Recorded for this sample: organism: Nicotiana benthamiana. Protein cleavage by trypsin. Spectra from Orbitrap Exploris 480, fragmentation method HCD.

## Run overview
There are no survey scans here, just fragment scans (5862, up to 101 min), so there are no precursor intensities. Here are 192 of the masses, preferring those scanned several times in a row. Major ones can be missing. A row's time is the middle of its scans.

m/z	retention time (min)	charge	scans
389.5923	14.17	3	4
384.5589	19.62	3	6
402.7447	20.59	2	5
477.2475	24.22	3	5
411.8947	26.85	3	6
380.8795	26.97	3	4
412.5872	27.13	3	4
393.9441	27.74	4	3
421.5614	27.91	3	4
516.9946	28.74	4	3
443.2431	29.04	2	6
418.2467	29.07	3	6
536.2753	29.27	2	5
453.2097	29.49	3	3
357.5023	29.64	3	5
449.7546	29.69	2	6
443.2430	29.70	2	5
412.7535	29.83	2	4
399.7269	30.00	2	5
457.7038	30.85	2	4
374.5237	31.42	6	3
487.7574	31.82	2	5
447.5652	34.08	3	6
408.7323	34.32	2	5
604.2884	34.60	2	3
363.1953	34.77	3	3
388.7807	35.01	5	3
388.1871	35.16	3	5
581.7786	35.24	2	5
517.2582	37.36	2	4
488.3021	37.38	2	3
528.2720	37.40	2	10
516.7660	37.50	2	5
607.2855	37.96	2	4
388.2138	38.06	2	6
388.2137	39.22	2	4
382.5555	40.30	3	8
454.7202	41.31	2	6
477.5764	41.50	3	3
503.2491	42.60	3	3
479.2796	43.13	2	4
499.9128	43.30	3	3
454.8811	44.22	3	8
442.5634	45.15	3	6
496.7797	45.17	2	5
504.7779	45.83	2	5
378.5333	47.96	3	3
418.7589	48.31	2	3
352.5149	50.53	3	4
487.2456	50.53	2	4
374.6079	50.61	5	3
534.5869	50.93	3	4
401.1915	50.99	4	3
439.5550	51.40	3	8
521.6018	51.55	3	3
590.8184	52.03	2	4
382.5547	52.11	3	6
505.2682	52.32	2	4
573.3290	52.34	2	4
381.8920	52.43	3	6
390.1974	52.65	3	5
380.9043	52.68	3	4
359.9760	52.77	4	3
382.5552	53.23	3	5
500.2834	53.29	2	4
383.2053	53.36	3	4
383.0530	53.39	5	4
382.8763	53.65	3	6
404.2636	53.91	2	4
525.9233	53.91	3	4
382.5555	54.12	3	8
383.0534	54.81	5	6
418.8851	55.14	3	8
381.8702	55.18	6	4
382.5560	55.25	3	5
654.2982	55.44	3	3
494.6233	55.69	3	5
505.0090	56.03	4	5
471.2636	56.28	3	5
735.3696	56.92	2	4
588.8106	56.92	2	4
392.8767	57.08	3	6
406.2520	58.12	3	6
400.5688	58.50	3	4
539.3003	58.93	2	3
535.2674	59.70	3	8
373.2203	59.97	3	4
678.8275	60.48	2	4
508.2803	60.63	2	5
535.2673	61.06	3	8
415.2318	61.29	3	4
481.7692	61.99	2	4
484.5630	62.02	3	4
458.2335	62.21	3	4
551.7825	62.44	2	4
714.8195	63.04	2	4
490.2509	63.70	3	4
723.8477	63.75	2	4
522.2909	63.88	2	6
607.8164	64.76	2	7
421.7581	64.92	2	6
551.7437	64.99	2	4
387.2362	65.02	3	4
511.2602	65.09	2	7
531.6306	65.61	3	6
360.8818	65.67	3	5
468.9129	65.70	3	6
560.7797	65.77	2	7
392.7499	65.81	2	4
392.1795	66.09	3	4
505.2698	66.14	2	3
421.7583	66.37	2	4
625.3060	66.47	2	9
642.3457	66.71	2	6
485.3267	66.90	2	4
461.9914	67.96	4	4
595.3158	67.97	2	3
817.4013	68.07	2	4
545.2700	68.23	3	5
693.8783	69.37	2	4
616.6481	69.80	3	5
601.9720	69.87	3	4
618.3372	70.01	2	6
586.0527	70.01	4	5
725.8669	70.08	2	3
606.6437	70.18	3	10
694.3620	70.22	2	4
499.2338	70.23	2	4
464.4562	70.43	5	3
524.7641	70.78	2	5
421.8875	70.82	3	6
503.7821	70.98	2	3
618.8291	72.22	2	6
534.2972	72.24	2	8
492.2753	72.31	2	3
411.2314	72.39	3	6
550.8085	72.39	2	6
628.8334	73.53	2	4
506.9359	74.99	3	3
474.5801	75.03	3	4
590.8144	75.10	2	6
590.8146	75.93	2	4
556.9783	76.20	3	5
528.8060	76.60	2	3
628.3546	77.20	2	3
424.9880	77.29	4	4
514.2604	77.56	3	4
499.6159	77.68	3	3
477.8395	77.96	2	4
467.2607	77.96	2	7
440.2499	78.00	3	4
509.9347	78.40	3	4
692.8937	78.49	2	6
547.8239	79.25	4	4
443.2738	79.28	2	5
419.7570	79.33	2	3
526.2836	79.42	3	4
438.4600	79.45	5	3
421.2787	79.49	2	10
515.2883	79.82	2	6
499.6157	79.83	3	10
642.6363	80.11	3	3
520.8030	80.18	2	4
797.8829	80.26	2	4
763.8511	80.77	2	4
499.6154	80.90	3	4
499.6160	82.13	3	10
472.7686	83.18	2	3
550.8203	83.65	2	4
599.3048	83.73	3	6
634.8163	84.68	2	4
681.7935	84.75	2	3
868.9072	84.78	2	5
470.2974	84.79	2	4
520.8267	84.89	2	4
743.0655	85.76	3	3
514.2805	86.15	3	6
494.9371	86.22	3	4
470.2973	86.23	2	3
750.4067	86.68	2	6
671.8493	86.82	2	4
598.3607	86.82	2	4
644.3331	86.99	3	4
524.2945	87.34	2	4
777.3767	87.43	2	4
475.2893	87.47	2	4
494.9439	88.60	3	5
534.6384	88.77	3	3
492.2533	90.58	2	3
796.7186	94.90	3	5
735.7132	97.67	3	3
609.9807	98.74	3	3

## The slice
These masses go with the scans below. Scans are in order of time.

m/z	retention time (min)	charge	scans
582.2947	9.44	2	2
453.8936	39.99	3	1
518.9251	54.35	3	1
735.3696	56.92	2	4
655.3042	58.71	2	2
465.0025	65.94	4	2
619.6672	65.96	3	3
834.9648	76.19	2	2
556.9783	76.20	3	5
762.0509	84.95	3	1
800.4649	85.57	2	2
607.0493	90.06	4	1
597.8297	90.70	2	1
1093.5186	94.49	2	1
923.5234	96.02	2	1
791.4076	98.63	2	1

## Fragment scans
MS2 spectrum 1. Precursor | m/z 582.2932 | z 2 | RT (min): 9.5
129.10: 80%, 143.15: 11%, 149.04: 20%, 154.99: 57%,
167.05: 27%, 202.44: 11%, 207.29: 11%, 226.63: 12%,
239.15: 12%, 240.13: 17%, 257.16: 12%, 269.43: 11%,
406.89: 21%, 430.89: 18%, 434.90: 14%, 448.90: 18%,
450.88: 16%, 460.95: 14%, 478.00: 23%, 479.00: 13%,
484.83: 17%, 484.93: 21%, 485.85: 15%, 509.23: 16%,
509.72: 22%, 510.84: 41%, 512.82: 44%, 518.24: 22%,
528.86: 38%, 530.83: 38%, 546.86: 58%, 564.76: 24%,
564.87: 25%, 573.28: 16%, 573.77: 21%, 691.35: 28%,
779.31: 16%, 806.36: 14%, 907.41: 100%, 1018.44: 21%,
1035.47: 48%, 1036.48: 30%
First choice: KQTDSDRWK (fairly high)
Peak identities:
y1-18: 129.10
b2-18: 239.15
b2-17: 240.13
b2: 257.16
b8^2+: 509.23
y8-17^2+: 509.72
y8^2+: 518.24
p-18^2+: 573.28
p-17^2+: 573.77
y5: 691.35
y6: 806.36
y7: 907.41
y8-17: 1018.44
y8: 1035.47

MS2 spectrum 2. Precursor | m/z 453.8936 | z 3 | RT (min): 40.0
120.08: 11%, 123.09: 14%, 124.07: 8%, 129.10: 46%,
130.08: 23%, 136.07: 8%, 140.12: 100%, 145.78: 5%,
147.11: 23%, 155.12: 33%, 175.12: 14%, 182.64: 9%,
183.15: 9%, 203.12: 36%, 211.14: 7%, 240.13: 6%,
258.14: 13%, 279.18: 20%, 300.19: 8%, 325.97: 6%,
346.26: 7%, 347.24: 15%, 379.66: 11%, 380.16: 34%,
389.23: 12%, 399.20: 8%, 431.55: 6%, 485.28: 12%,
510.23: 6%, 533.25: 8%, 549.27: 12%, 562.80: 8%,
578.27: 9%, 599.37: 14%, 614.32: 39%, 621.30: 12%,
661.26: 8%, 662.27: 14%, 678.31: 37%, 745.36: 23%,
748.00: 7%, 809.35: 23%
First choice: not identified

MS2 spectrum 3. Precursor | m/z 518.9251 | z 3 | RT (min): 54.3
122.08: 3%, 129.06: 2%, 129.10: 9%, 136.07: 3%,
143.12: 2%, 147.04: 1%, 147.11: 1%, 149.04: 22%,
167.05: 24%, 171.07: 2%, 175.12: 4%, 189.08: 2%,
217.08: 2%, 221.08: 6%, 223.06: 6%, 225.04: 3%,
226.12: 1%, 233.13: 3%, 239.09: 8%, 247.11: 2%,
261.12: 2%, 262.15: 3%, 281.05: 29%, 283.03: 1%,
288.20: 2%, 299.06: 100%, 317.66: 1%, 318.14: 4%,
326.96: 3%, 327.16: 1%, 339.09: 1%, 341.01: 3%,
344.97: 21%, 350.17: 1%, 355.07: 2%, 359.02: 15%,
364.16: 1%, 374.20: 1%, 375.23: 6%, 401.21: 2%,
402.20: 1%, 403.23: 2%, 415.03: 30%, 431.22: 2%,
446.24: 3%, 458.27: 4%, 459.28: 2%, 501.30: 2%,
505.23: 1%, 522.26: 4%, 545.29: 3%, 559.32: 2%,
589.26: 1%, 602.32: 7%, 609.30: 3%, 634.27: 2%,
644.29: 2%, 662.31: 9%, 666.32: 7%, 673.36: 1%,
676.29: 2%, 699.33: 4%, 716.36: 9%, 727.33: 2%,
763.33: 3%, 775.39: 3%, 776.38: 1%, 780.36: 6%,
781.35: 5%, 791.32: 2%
First choice: TDKPYGINGSM[Oxidation]SLR (fairly high)
Peak identities:
immonium Y: 136.07
y1: 175.12
a2: 189.08
b2: 217.08
y2: 288.20
b3-18: 327.16
y3: 375.23
y4-64: 458.27
y4: 522.26
y5-64: 545.29
y6-64: 602.32
y5: 609.30
b12^2+: 634.27
b6-18: 644.29
b6: 662.31
y6: 666.32
y7-64: 716.36
y7-17: 763.33
b7: 775.39
y7: 780.36

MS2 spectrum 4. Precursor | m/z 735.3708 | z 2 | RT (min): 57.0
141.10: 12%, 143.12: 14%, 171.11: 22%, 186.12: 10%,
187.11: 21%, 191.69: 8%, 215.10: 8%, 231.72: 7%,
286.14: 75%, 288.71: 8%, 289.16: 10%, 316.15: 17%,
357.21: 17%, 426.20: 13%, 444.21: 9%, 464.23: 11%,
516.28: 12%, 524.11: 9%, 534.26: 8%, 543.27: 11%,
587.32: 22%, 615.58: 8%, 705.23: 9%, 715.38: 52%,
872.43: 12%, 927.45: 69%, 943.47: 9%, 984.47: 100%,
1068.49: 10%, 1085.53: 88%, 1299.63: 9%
First choice: AVDVTGPDGAAVQGGR (high)
Peak identities:
a2: 143.12
b2: 171.11
int. VD-28: 187.11
int. VD: 215.10
b3: 286.14
y3: 289.16
int. DVT: 316.15
y10^2+: 464.23
y5: 516.28
y12-18^2+: 534.26
b6: 543.27
y6: 587.32
y8: 715.38
y10: 927.45
y11: 984.47
y12-17: 1068.49
y12: 1085.53
y14: 1299.63

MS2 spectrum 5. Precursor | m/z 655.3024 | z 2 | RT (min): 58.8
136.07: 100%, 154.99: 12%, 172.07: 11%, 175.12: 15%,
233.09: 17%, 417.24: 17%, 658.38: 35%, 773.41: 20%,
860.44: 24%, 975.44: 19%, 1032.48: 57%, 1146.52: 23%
First choice: YNGDSDLQLER (high)
Peak identities:
immonium Y: 136.07
int. NG: 172.07
y1: 175.12
y3: 417.24
y5: 658.38
y6: 773.41
y7: 860.44
y9: 1032.48
y10: 1146.52

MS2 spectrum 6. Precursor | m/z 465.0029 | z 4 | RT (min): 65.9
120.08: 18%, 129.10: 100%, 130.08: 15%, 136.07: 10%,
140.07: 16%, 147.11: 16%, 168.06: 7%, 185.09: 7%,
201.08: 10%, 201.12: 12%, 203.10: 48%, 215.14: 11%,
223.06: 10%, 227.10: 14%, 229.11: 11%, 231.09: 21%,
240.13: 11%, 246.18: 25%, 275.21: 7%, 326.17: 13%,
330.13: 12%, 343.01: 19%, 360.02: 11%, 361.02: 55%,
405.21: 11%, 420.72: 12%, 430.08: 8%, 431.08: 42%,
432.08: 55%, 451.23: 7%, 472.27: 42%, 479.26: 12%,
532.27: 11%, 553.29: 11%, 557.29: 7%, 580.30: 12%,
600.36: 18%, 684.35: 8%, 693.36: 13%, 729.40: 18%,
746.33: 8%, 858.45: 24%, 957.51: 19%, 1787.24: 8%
First choice: TELKAEEVVEEKPEVK (high)
Peak identities:
y1-18: 129.10
y1-17: 130.08
y1: 147.11
a2: 203.10
b2: 231.09
y2: 246.18
b3-18: 326.17
int. AEE: 330.13
y7-18^2+: 420.72
b4: 472.27
y8^2+: 479.26
y5: 600.36
b12-18^2+: 684.35
b12^2+: 693.36
y6: 729.40
y7: 858.45
y8: 957.51

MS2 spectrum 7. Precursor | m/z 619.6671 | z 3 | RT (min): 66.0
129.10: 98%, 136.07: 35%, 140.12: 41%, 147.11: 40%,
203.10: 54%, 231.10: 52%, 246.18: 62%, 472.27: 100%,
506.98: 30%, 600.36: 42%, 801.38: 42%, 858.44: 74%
Same neutral mass as scan 6, in a different charge state and at about the same time. The peaks in common include scan 6's b2, b4, y1, y2, y5 and y7.
First choice: TELKAEEVVEEKPEVK (fairly high)
Peak identities:
y1-18: 129.10
y1: 147.11
a2: 203.10
b2: 231.10
y2: 246.18
b4: 472.27
y5: 600.36
b7: 801.38
y7: 858.44

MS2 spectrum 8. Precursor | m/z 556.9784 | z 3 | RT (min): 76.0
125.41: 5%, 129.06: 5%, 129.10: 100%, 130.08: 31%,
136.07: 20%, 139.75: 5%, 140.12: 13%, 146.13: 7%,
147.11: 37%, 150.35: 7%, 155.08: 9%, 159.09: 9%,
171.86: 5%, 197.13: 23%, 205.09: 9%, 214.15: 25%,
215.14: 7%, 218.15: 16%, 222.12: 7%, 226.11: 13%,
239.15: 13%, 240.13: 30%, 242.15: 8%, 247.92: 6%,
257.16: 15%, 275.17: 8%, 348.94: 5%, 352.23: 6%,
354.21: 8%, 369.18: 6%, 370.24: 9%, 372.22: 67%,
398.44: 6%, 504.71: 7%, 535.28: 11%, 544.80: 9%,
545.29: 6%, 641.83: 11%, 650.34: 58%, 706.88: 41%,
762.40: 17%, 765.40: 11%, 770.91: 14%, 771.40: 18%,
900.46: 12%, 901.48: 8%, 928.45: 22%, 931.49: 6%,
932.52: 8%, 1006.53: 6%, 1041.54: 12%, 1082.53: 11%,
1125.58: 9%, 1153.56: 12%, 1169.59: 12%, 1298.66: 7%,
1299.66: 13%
First choice: KQIPDRPLWYPGAK (high)
Peak identities:
int. GA: 129.06
y1-18: 129.10
y1-17: 130.08
immonium Y: 136.07
y1: 147.11
int. PG: 155.08
immonium W: 159.09
int. QI-28: 214.15
y2: 218.15
int. PGA: 226.11
b2-18: 239.15
b2-17: 240.13
int. QI: 242.15
b2: 257.16
y3: 275.17
b3-18: 352.23
y4-18: 354.21
int. PDR: 369.18
b3: 370.24
y4: 372.22
y5: 535.28
y11-17^2+: 641.83
y11^2+: 650.34
y12^2+: 706.88
y13-17^2+: 762.40
int. PDRPLW: 765.40
y13^2+: 770.91
y13^2+ 13C: 771.40
y8: 931.49
y11: 1299.66

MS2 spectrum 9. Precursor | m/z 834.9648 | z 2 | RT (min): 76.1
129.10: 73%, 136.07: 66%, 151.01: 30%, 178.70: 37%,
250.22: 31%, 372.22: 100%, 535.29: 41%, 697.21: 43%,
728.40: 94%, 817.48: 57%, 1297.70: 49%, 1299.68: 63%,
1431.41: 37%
First choice: KQIPDRPLWYPGAK (low)
Peak identities:
y1-18: 129.10
immonium Y: 136.07
y4: 372.22
y5: 535.29
b7-18: 817.48
b10: 1297.70
y11: 1299.68

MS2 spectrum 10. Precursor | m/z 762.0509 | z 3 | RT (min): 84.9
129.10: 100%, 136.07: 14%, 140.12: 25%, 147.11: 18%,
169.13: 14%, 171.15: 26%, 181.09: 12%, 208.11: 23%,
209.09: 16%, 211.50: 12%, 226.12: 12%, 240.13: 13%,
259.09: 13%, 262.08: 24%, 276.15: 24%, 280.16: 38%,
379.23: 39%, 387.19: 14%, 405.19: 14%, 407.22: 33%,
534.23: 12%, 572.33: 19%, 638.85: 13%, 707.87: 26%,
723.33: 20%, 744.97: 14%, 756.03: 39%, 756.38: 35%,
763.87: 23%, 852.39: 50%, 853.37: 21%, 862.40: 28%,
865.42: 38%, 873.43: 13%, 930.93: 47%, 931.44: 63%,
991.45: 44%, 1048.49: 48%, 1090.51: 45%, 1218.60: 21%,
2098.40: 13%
First choice: QPVVMADEPVKVEVSAAEEEK (high)
Peak identities:
y1-18: 129.10
y1: 147.11
b2-18: 208.11
b2-17: 209.09
b2: 226.12
int. EE: 259.09
y2: 276.15
y3-18: 387.19
y3: 405.19
b4-17: 407.22
y4: 534.23
y13^2+: 707.87
b7-18: 723.33
p-18^3+: 756.03
y14-17^2+: 763.87
b8-18: 852.39
b8-17: 853.37
y8: 862.40
y16^2+: 865.42
y17^2+: 930.93
y17^2+ 13C: 931.44
y9: 991.45
b10-18: 1048.49
y10: 1090.51
y11: 1218.60

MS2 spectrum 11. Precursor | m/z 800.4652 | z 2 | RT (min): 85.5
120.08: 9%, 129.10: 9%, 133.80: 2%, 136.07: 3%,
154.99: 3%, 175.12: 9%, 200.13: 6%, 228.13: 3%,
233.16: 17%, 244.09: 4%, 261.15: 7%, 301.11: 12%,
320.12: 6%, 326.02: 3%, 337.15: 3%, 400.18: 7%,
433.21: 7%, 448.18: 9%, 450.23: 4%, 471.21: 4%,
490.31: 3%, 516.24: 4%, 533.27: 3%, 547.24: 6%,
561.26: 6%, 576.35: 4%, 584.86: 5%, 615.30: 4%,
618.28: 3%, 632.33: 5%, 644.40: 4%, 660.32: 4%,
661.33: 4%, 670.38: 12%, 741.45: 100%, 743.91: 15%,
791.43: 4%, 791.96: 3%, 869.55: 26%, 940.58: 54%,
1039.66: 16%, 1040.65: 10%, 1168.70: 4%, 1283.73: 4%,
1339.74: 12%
First choice: IFGDQVAKPGSIIVR (high)
Peak identities:
immonium F: 120.08
y1: 175.12
int. QV: 228.13
a2: 233.16
int. DQ: 244.09
b2: 261.15
int. GDQ: 301.11
int. FGD: 320.12
int. GDQV: 400.18
b4: 433.21
int. FGDQ: 448.18
a5: 533.27
b5: 561.26
a6: 632.33
y6: 644.40
b6: 660.32
y13^2+: 670.38
y7: 741.45
y14^2+: 743.91
p-18^2+: 791.43
y8: 869.55
y9: 940.58
y10: 1039.66
y13: 1339.74

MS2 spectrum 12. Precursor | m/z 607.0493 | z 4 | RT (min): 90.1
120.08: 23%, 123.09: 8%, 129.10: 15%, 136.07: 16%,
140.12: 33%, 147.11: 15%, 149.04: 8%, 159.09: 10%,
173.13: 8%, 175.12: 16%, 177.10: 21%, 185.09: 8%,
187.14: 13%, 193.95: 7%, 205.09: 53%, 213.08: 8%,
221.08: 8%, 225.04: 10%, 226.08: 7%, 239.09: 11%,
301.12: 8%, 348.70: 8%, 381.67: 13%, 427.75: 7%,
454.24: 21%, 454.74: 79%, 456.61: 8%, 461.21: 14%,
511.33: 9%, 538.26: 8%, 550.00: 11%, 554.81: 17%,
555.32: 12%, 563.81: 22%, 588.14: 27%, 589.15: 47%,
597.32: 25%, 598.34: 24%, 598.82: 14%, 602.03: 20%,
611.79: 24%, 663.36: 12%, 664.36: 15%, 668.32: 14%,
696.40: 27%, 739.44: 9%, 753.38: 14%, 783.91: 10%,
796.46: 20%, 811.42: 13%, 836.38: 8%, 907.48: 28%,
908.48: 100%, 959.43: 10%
First choice: unknown

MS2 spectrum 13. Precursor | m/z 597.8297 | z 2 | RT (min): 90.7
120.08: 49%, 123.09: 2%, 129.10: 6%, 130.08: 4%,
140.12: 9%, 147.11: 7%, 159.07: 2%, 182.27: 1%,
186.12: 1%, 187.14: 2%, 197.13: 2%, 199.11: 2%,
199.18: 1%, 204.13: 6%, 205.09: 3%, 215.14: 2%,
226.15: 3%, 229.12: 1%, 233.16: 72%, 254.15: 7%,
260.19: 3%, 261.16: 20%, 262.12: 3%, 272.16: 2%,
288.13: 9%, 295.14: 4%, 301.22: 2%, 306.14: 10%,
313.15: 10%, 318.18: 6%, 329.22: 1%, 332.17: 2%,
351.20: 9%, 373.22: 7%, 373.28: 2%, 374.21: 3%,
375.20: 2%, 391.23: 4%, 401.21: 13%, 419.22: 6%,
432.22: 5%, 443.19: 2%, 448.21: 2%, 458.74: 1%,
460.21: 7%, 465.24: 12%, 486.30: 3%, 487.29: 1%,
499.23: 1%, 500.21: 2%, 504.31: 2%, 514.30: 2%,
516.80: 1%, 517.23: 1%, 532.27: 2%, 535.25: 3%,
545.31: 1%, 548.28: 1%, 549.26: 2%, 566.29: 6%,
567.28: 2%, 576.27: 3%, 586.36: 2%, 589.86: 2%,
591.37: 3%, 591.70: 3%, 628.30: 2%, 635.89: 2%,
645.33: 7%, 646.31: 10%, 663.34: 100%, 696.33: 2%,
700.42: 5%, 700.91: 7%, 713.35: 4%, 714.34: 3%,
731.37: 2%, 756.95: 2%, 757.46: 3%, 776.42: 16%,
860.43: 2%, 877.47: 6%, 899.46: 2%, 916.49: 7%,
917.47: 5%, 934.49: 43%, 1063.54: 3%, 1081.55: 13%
First choice: IFGTLPTNFGK (high)
Peak identities:
immonium F: 120.08
y1-18: 129.10
y1-17: 130.08
y1: 147.11
int. GT: 159.07
y2-18: 186.12
int. TL-28: 187.14
int. TL-18: 197.13
int. PT: 199.11
y2: 204.13
int. FG: 205.09
int. TL: 215.14
a2: 233.16
int. GTL-18: 254.15
b2: 261.16
int. NF: 262.12
int. GTL: 272.16
int. FGT-18: 288.13
int. PTN-18: 295.14
int. FGT: 306.14
int. PTN: 313.15
b3: 318.18
y6^2+: 332.17
y3: 351.20
a4: 391.23
b4-18: 401.21
b4: 419.22
y4-17: 448.21
y9-18^2+: 458.74
int. PTNF: 460.21
y4: 465.24
b5-18: 514.30
int. PTNFG: 517.23
y10-18^2+: 532.27
y5-18: 548.28
y5-17: 549.26
y5: 566.29
y6-18: 645.33
y6-17: 646.31
y6: 663.34
y7: 776.42
y8: 877.47
y9-18: 916.49
y9-17: 917.47
y9: 934.49
y10-18: 1063.54
y10: 1081.55

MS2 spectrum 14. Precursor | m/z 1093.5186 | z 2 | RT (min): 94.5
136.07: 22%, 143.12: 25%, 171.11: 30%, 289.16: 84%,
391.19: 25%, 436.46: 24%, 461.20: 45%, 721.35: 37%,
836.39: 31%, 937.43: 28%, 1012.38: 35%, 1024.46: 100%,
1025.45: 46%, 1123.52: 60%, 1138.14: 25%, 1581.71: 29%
First choice: GILGYTEDDVVSTDFIGDNR (low); alternatively GILGYTEDDVVSTDFLGDNR (low)
Peak identities under the best match:
immonium Y: 136.07
a2: 143.12
b2: 171.11
y2: 289.16
y4: 461.20
y6: 721.35
y7: 836.39
y8: 937.43
y9: 1024.46
y10: 1123.52
y14: 1581.71

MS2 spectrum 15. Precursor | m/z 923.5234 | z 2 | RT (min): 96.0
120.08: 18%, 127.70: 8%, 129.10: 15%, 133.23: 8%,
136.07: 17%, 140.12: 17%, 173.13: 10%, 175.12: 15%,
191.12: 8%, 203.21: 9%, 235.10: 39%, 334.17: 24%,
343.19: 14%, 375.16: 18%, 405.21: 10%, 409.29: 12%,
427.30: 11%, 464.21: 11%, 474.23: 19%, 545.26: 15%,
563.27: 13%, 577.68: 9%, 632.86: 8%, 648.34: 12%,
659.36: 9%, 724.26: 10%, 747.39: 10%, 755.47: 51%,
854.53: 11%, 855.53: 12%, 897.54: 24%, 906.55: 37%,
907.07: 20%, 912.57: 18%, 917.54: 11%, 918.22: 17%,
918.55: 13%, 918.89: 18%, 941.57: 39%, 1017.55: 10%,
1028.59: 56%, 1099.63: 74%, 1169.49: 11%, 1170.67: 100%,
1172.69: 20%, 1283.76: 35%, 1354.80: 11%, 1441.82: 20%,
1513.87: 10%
First choice: YAVASAIAASSVPSLVLAR (high)
Peak identities:
immonium Y: 136.07
y1: 175.12
b2: 235.10
b3: 334.17
int. ASAI: 343.19
b4: 405.21
b5-18: 474.23
b6-18: 545.26
b6: 563.27
b8: 747.39
y7: 755.47
y8: 854.53
y9: 941.57
y10: 1028.59
y11: 1099.63
y12: 1170.67
y13: 1283.76
y14: 1354.80
y15: 1441.82

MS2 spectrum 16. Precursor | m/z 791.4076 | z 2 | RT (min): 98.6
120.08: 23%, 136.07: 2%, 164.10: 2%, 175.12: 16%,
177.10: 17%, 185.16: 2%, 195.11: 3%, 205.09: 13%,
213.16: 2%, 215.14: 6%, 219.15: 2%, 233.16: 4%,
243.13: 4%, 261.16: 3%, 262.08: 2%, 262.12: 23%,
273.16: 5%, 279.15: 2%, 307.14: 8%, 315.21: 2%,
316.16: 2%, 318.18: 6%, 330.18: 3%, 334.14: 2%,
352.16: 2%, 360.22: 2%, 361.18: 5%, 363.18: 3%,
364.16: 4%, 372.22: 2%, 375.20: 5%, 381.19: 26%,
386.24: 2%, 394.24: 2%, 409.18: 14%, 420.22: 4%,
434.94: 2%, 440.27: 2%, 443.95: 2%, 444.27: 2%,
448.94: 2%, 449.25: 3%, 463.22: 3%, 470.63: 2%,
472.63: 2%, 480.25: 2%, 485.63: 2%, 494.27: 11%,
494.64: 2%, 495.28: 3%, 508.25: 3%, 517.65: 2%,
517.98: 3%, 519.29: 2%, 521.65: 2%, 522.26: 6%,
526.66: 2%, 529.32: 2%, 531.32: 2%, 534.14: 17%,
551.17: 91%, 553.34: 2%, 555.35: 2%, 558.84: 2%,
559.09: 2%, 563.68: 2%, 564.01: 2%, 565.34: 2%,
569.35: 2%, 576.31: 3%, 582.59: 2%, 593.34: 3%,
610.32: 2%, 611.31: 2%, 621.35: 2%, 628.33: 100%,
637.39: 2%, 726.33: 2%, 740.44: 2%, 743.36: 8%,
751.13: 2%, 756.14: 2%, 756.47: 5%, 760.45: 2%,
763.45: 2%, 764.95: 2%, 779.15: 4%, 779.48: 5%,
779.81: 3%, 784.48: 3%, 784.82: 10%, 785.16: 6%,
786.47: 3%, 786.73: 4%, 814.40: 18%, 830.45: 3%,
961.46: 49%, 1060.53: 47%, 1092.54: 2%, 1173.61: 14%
First choice: GFGFIVFADPAVADR (high)
Peak identities:
immonium F: 120.08
y1: 175.12
a2: 177.10
int. IV-28: 185.16
b2: 205.09
int. IV: 213.16
int. FI-28: 233.16
int. FI: 261.16
b3: 262.12
int. GFI: 318.18
int. FAD: 334.14
int. FGF: 352.16
y3: 361.18
y7-18^2+: 363.18
a4: 381.19
b4: 409.18
y10-17^2+: 522.26
y6-18: 610.32
y6-17: 611.31
y6: 628.33
y7-17: 726.33
y7: 743.36
y8: 814.40
y9: 961.46
y10: 1060.53
y11: 1173.61

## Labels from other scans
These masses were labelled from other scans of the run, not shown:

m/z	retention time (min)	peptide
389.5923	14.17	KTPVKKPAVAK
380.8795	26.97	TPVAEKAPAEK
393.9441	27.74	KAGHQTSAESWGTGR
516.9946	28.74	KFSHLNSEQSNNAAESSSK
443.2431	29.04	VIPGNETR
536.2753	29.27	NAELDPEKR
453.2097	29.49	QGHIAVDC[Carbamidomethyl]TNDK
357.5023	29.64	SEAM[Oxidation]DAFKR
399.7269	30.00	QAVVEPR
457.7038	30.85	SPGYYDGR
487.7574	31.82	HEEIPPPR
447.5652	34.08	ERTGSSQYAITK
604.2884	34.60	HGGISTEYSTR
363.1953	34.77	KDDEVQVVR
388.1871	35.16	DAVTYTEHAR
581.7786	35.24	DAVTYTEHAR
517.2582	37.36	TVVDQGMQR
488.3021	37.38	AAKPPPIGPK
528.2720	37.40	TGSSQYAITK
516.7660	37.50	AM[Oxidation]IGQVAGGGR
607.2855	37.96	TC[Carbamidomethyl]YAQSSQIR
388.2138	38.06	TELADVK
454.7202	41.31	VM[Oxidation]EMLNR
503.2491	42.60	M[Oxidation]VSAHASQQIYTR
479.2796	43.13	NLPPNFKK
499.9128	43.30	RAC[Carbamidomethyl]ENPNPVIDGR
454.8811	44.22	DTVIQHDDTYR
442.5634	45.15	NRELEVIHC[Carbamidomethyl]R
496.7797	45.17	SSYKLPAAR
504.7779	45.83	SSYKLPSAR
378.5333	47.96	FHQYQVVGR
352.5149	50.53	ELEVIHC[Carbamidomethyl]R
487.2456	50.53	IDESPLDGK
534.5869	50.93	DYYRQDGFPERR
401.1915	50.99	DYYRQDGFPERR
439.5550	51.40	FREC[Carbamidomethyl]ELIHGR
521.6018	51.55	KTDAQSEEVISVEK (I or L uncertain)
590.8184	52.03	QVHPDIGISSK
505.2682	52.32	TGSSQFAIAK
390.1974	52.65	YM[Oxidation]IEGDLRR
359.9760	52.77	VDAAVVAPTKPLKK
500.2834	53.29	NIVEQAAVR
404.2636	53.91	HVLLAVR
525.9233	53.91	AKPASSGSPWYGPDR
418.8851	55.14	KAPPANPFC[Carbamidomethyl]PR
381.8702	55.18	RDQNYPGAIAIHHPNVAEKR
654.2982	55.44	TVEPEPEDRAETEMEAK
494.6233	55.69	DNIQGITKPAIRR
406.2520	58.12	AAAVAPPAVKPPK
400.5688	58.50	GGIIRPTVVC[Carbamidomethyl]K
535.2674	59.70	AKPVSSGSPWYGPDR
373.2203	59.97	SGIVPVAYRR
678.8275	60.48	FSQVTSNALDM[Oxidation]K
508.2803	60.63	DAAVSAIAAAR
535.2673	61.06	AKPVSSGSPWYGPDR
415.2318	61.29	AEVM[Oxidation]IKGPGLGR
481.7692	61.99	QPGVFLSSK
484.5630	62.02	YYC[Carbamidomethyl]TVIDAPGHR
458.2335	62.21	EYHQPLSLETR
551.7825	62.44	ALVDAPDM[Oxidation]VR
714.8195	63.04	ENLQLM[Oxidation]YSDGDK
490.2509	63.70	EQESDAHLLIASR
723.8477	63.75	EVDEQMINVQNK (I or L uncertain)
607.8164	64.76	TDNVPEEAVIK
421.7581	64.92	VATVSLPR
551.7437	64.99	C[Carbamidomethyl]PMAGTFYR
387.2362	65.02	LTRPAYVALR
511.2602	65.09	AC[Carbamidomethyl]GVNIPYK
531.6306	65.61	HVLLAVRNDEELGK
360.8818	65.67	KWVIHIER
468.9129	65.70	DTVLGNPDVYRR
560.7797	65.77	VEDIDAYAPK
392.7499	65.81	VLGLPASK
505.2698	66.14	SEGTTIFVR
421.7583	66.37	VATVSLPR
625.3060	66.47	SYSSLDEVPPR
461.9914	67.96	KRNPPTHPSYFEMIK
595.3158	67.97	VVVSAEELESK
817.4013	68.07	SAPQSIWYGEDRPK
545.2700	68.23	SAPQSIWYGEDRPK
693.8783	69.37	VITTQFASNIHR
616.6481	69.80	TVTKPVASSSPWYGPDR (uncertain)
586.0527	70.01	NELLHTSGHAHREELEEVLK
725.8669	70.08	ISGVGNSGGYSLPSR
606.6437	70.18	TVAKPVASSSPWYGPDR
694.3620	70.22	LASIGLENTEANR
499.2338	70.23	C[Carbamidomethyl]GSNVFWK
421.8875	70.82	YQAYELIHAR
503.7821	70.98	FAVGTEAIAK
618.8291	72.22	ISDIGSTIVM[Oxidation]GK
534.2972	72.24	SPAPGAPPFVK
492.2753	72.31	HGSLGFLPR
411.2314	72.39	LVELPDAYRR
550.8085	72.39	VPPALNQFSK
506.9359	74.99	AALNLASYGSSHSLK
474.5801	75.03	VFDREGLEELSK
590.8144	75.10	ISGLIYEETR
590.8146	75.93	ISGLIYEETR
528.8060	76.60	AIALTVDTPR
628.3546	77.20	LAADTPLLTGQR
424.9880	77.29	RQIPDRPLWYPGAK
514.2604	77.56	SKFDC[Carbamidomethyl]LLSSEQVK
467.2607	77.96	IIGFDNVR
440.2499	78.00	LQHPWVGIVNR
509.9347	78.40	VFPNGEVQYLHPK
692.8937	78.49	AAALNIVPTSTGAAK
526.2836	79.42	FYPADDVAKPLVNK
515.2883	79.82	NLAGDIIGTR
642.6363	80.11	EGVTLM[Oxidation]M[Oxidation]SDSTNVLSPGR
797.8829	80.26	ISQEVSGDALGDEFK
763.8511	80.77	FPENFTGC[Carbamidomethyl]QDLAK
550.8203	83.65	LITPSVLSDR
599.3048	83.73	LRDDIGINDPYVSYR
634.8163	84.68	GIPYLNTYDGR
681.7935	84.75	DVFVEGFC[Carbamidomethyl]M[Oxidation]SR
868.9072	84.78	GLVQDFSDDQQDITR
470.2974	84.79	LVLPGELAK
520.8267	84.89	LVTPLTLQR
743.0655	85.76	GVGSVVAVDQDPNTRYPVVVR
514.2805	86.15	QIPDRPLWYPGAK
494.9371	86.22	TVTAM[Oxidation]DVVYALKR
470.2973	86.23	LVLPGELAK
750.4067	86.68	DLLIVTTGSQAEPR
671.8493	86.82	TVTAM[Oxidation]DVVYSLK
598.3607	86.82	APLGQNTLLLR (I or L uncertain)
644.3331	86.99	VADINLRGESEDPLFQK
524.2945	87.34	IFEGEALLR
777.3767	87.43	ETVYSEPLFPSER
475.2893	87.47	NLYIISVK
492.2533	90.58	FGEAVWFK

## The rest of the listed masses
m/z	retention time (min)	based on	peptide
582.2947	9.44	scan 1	KQTDSDRWK
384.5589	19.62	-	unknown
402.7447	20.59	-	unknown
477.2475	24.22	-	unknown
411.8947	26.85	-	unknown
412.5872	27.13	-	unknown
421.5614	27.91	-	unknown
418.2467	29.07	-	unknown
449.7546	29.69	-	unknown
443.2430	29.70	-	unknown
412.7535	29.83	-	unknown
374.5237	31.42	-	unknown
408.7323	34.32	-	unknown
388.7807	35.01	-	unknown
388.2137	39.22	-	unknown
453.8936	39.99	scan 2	unknown
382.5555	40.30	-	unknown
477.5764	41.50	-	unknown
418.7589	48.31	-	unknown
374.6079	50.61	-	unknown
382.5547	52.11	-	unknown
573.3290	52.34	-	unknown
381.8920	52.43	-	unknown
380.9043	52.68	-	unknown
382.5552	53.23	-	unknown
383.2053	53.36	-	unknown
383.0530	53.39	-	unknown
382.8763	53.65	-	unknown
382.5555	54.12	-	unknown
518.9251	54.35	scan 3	TDKPYGINGSM[Oxidation]SLR
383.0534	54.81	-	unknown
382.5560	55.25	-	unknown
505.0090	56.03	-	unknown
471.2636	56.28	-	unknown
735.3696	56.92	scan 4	AVDVTGPDGAAVQGGR
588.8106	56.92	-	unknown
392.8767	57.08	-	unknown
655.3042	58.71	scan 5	YNGDSDLQLER
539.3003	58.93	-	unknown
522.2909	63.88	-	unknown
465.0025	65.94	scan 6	TELKAEEVVEEKPEVK
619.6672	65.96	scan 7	TELKAEEVVEEKPEVK
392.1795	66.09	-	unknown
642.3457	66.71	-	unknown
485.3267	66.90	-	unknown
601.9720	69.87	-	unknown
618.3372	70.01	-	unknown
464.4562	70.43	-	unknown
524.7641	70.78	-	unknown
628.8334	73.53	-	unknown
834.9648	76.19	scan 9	KQIPDRPLWYPGAK (uncertain)
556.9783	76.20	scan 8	KQIPDRPLWYPGAK
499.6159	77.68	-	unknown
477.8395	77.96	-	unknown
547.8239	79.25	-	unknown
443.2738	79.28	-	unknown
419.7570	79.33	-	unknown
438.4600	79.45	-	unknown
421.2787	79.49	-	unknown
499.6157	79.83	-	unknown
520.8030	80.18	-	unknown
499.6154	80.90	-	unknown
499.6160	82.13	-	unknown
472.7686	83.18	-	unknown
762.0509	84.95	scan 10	QPVVMADEPVKVEVSAAEEEK
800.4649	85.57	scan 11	IFGDQVAKPGSIIVR
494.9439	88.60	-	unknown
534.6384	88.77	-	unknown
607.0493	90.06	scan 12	unknown
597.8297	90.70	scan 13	IFGTLPTNFGK
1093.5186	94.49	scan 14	GILGYTEDDVVSTDFIGDNR (I or L uncertain)
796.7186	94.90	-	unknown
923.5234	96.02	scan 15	YAVASAIAASSVPSLVLAR
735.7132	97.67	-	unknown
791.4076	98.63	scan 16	GFGFIVFADPAVADR
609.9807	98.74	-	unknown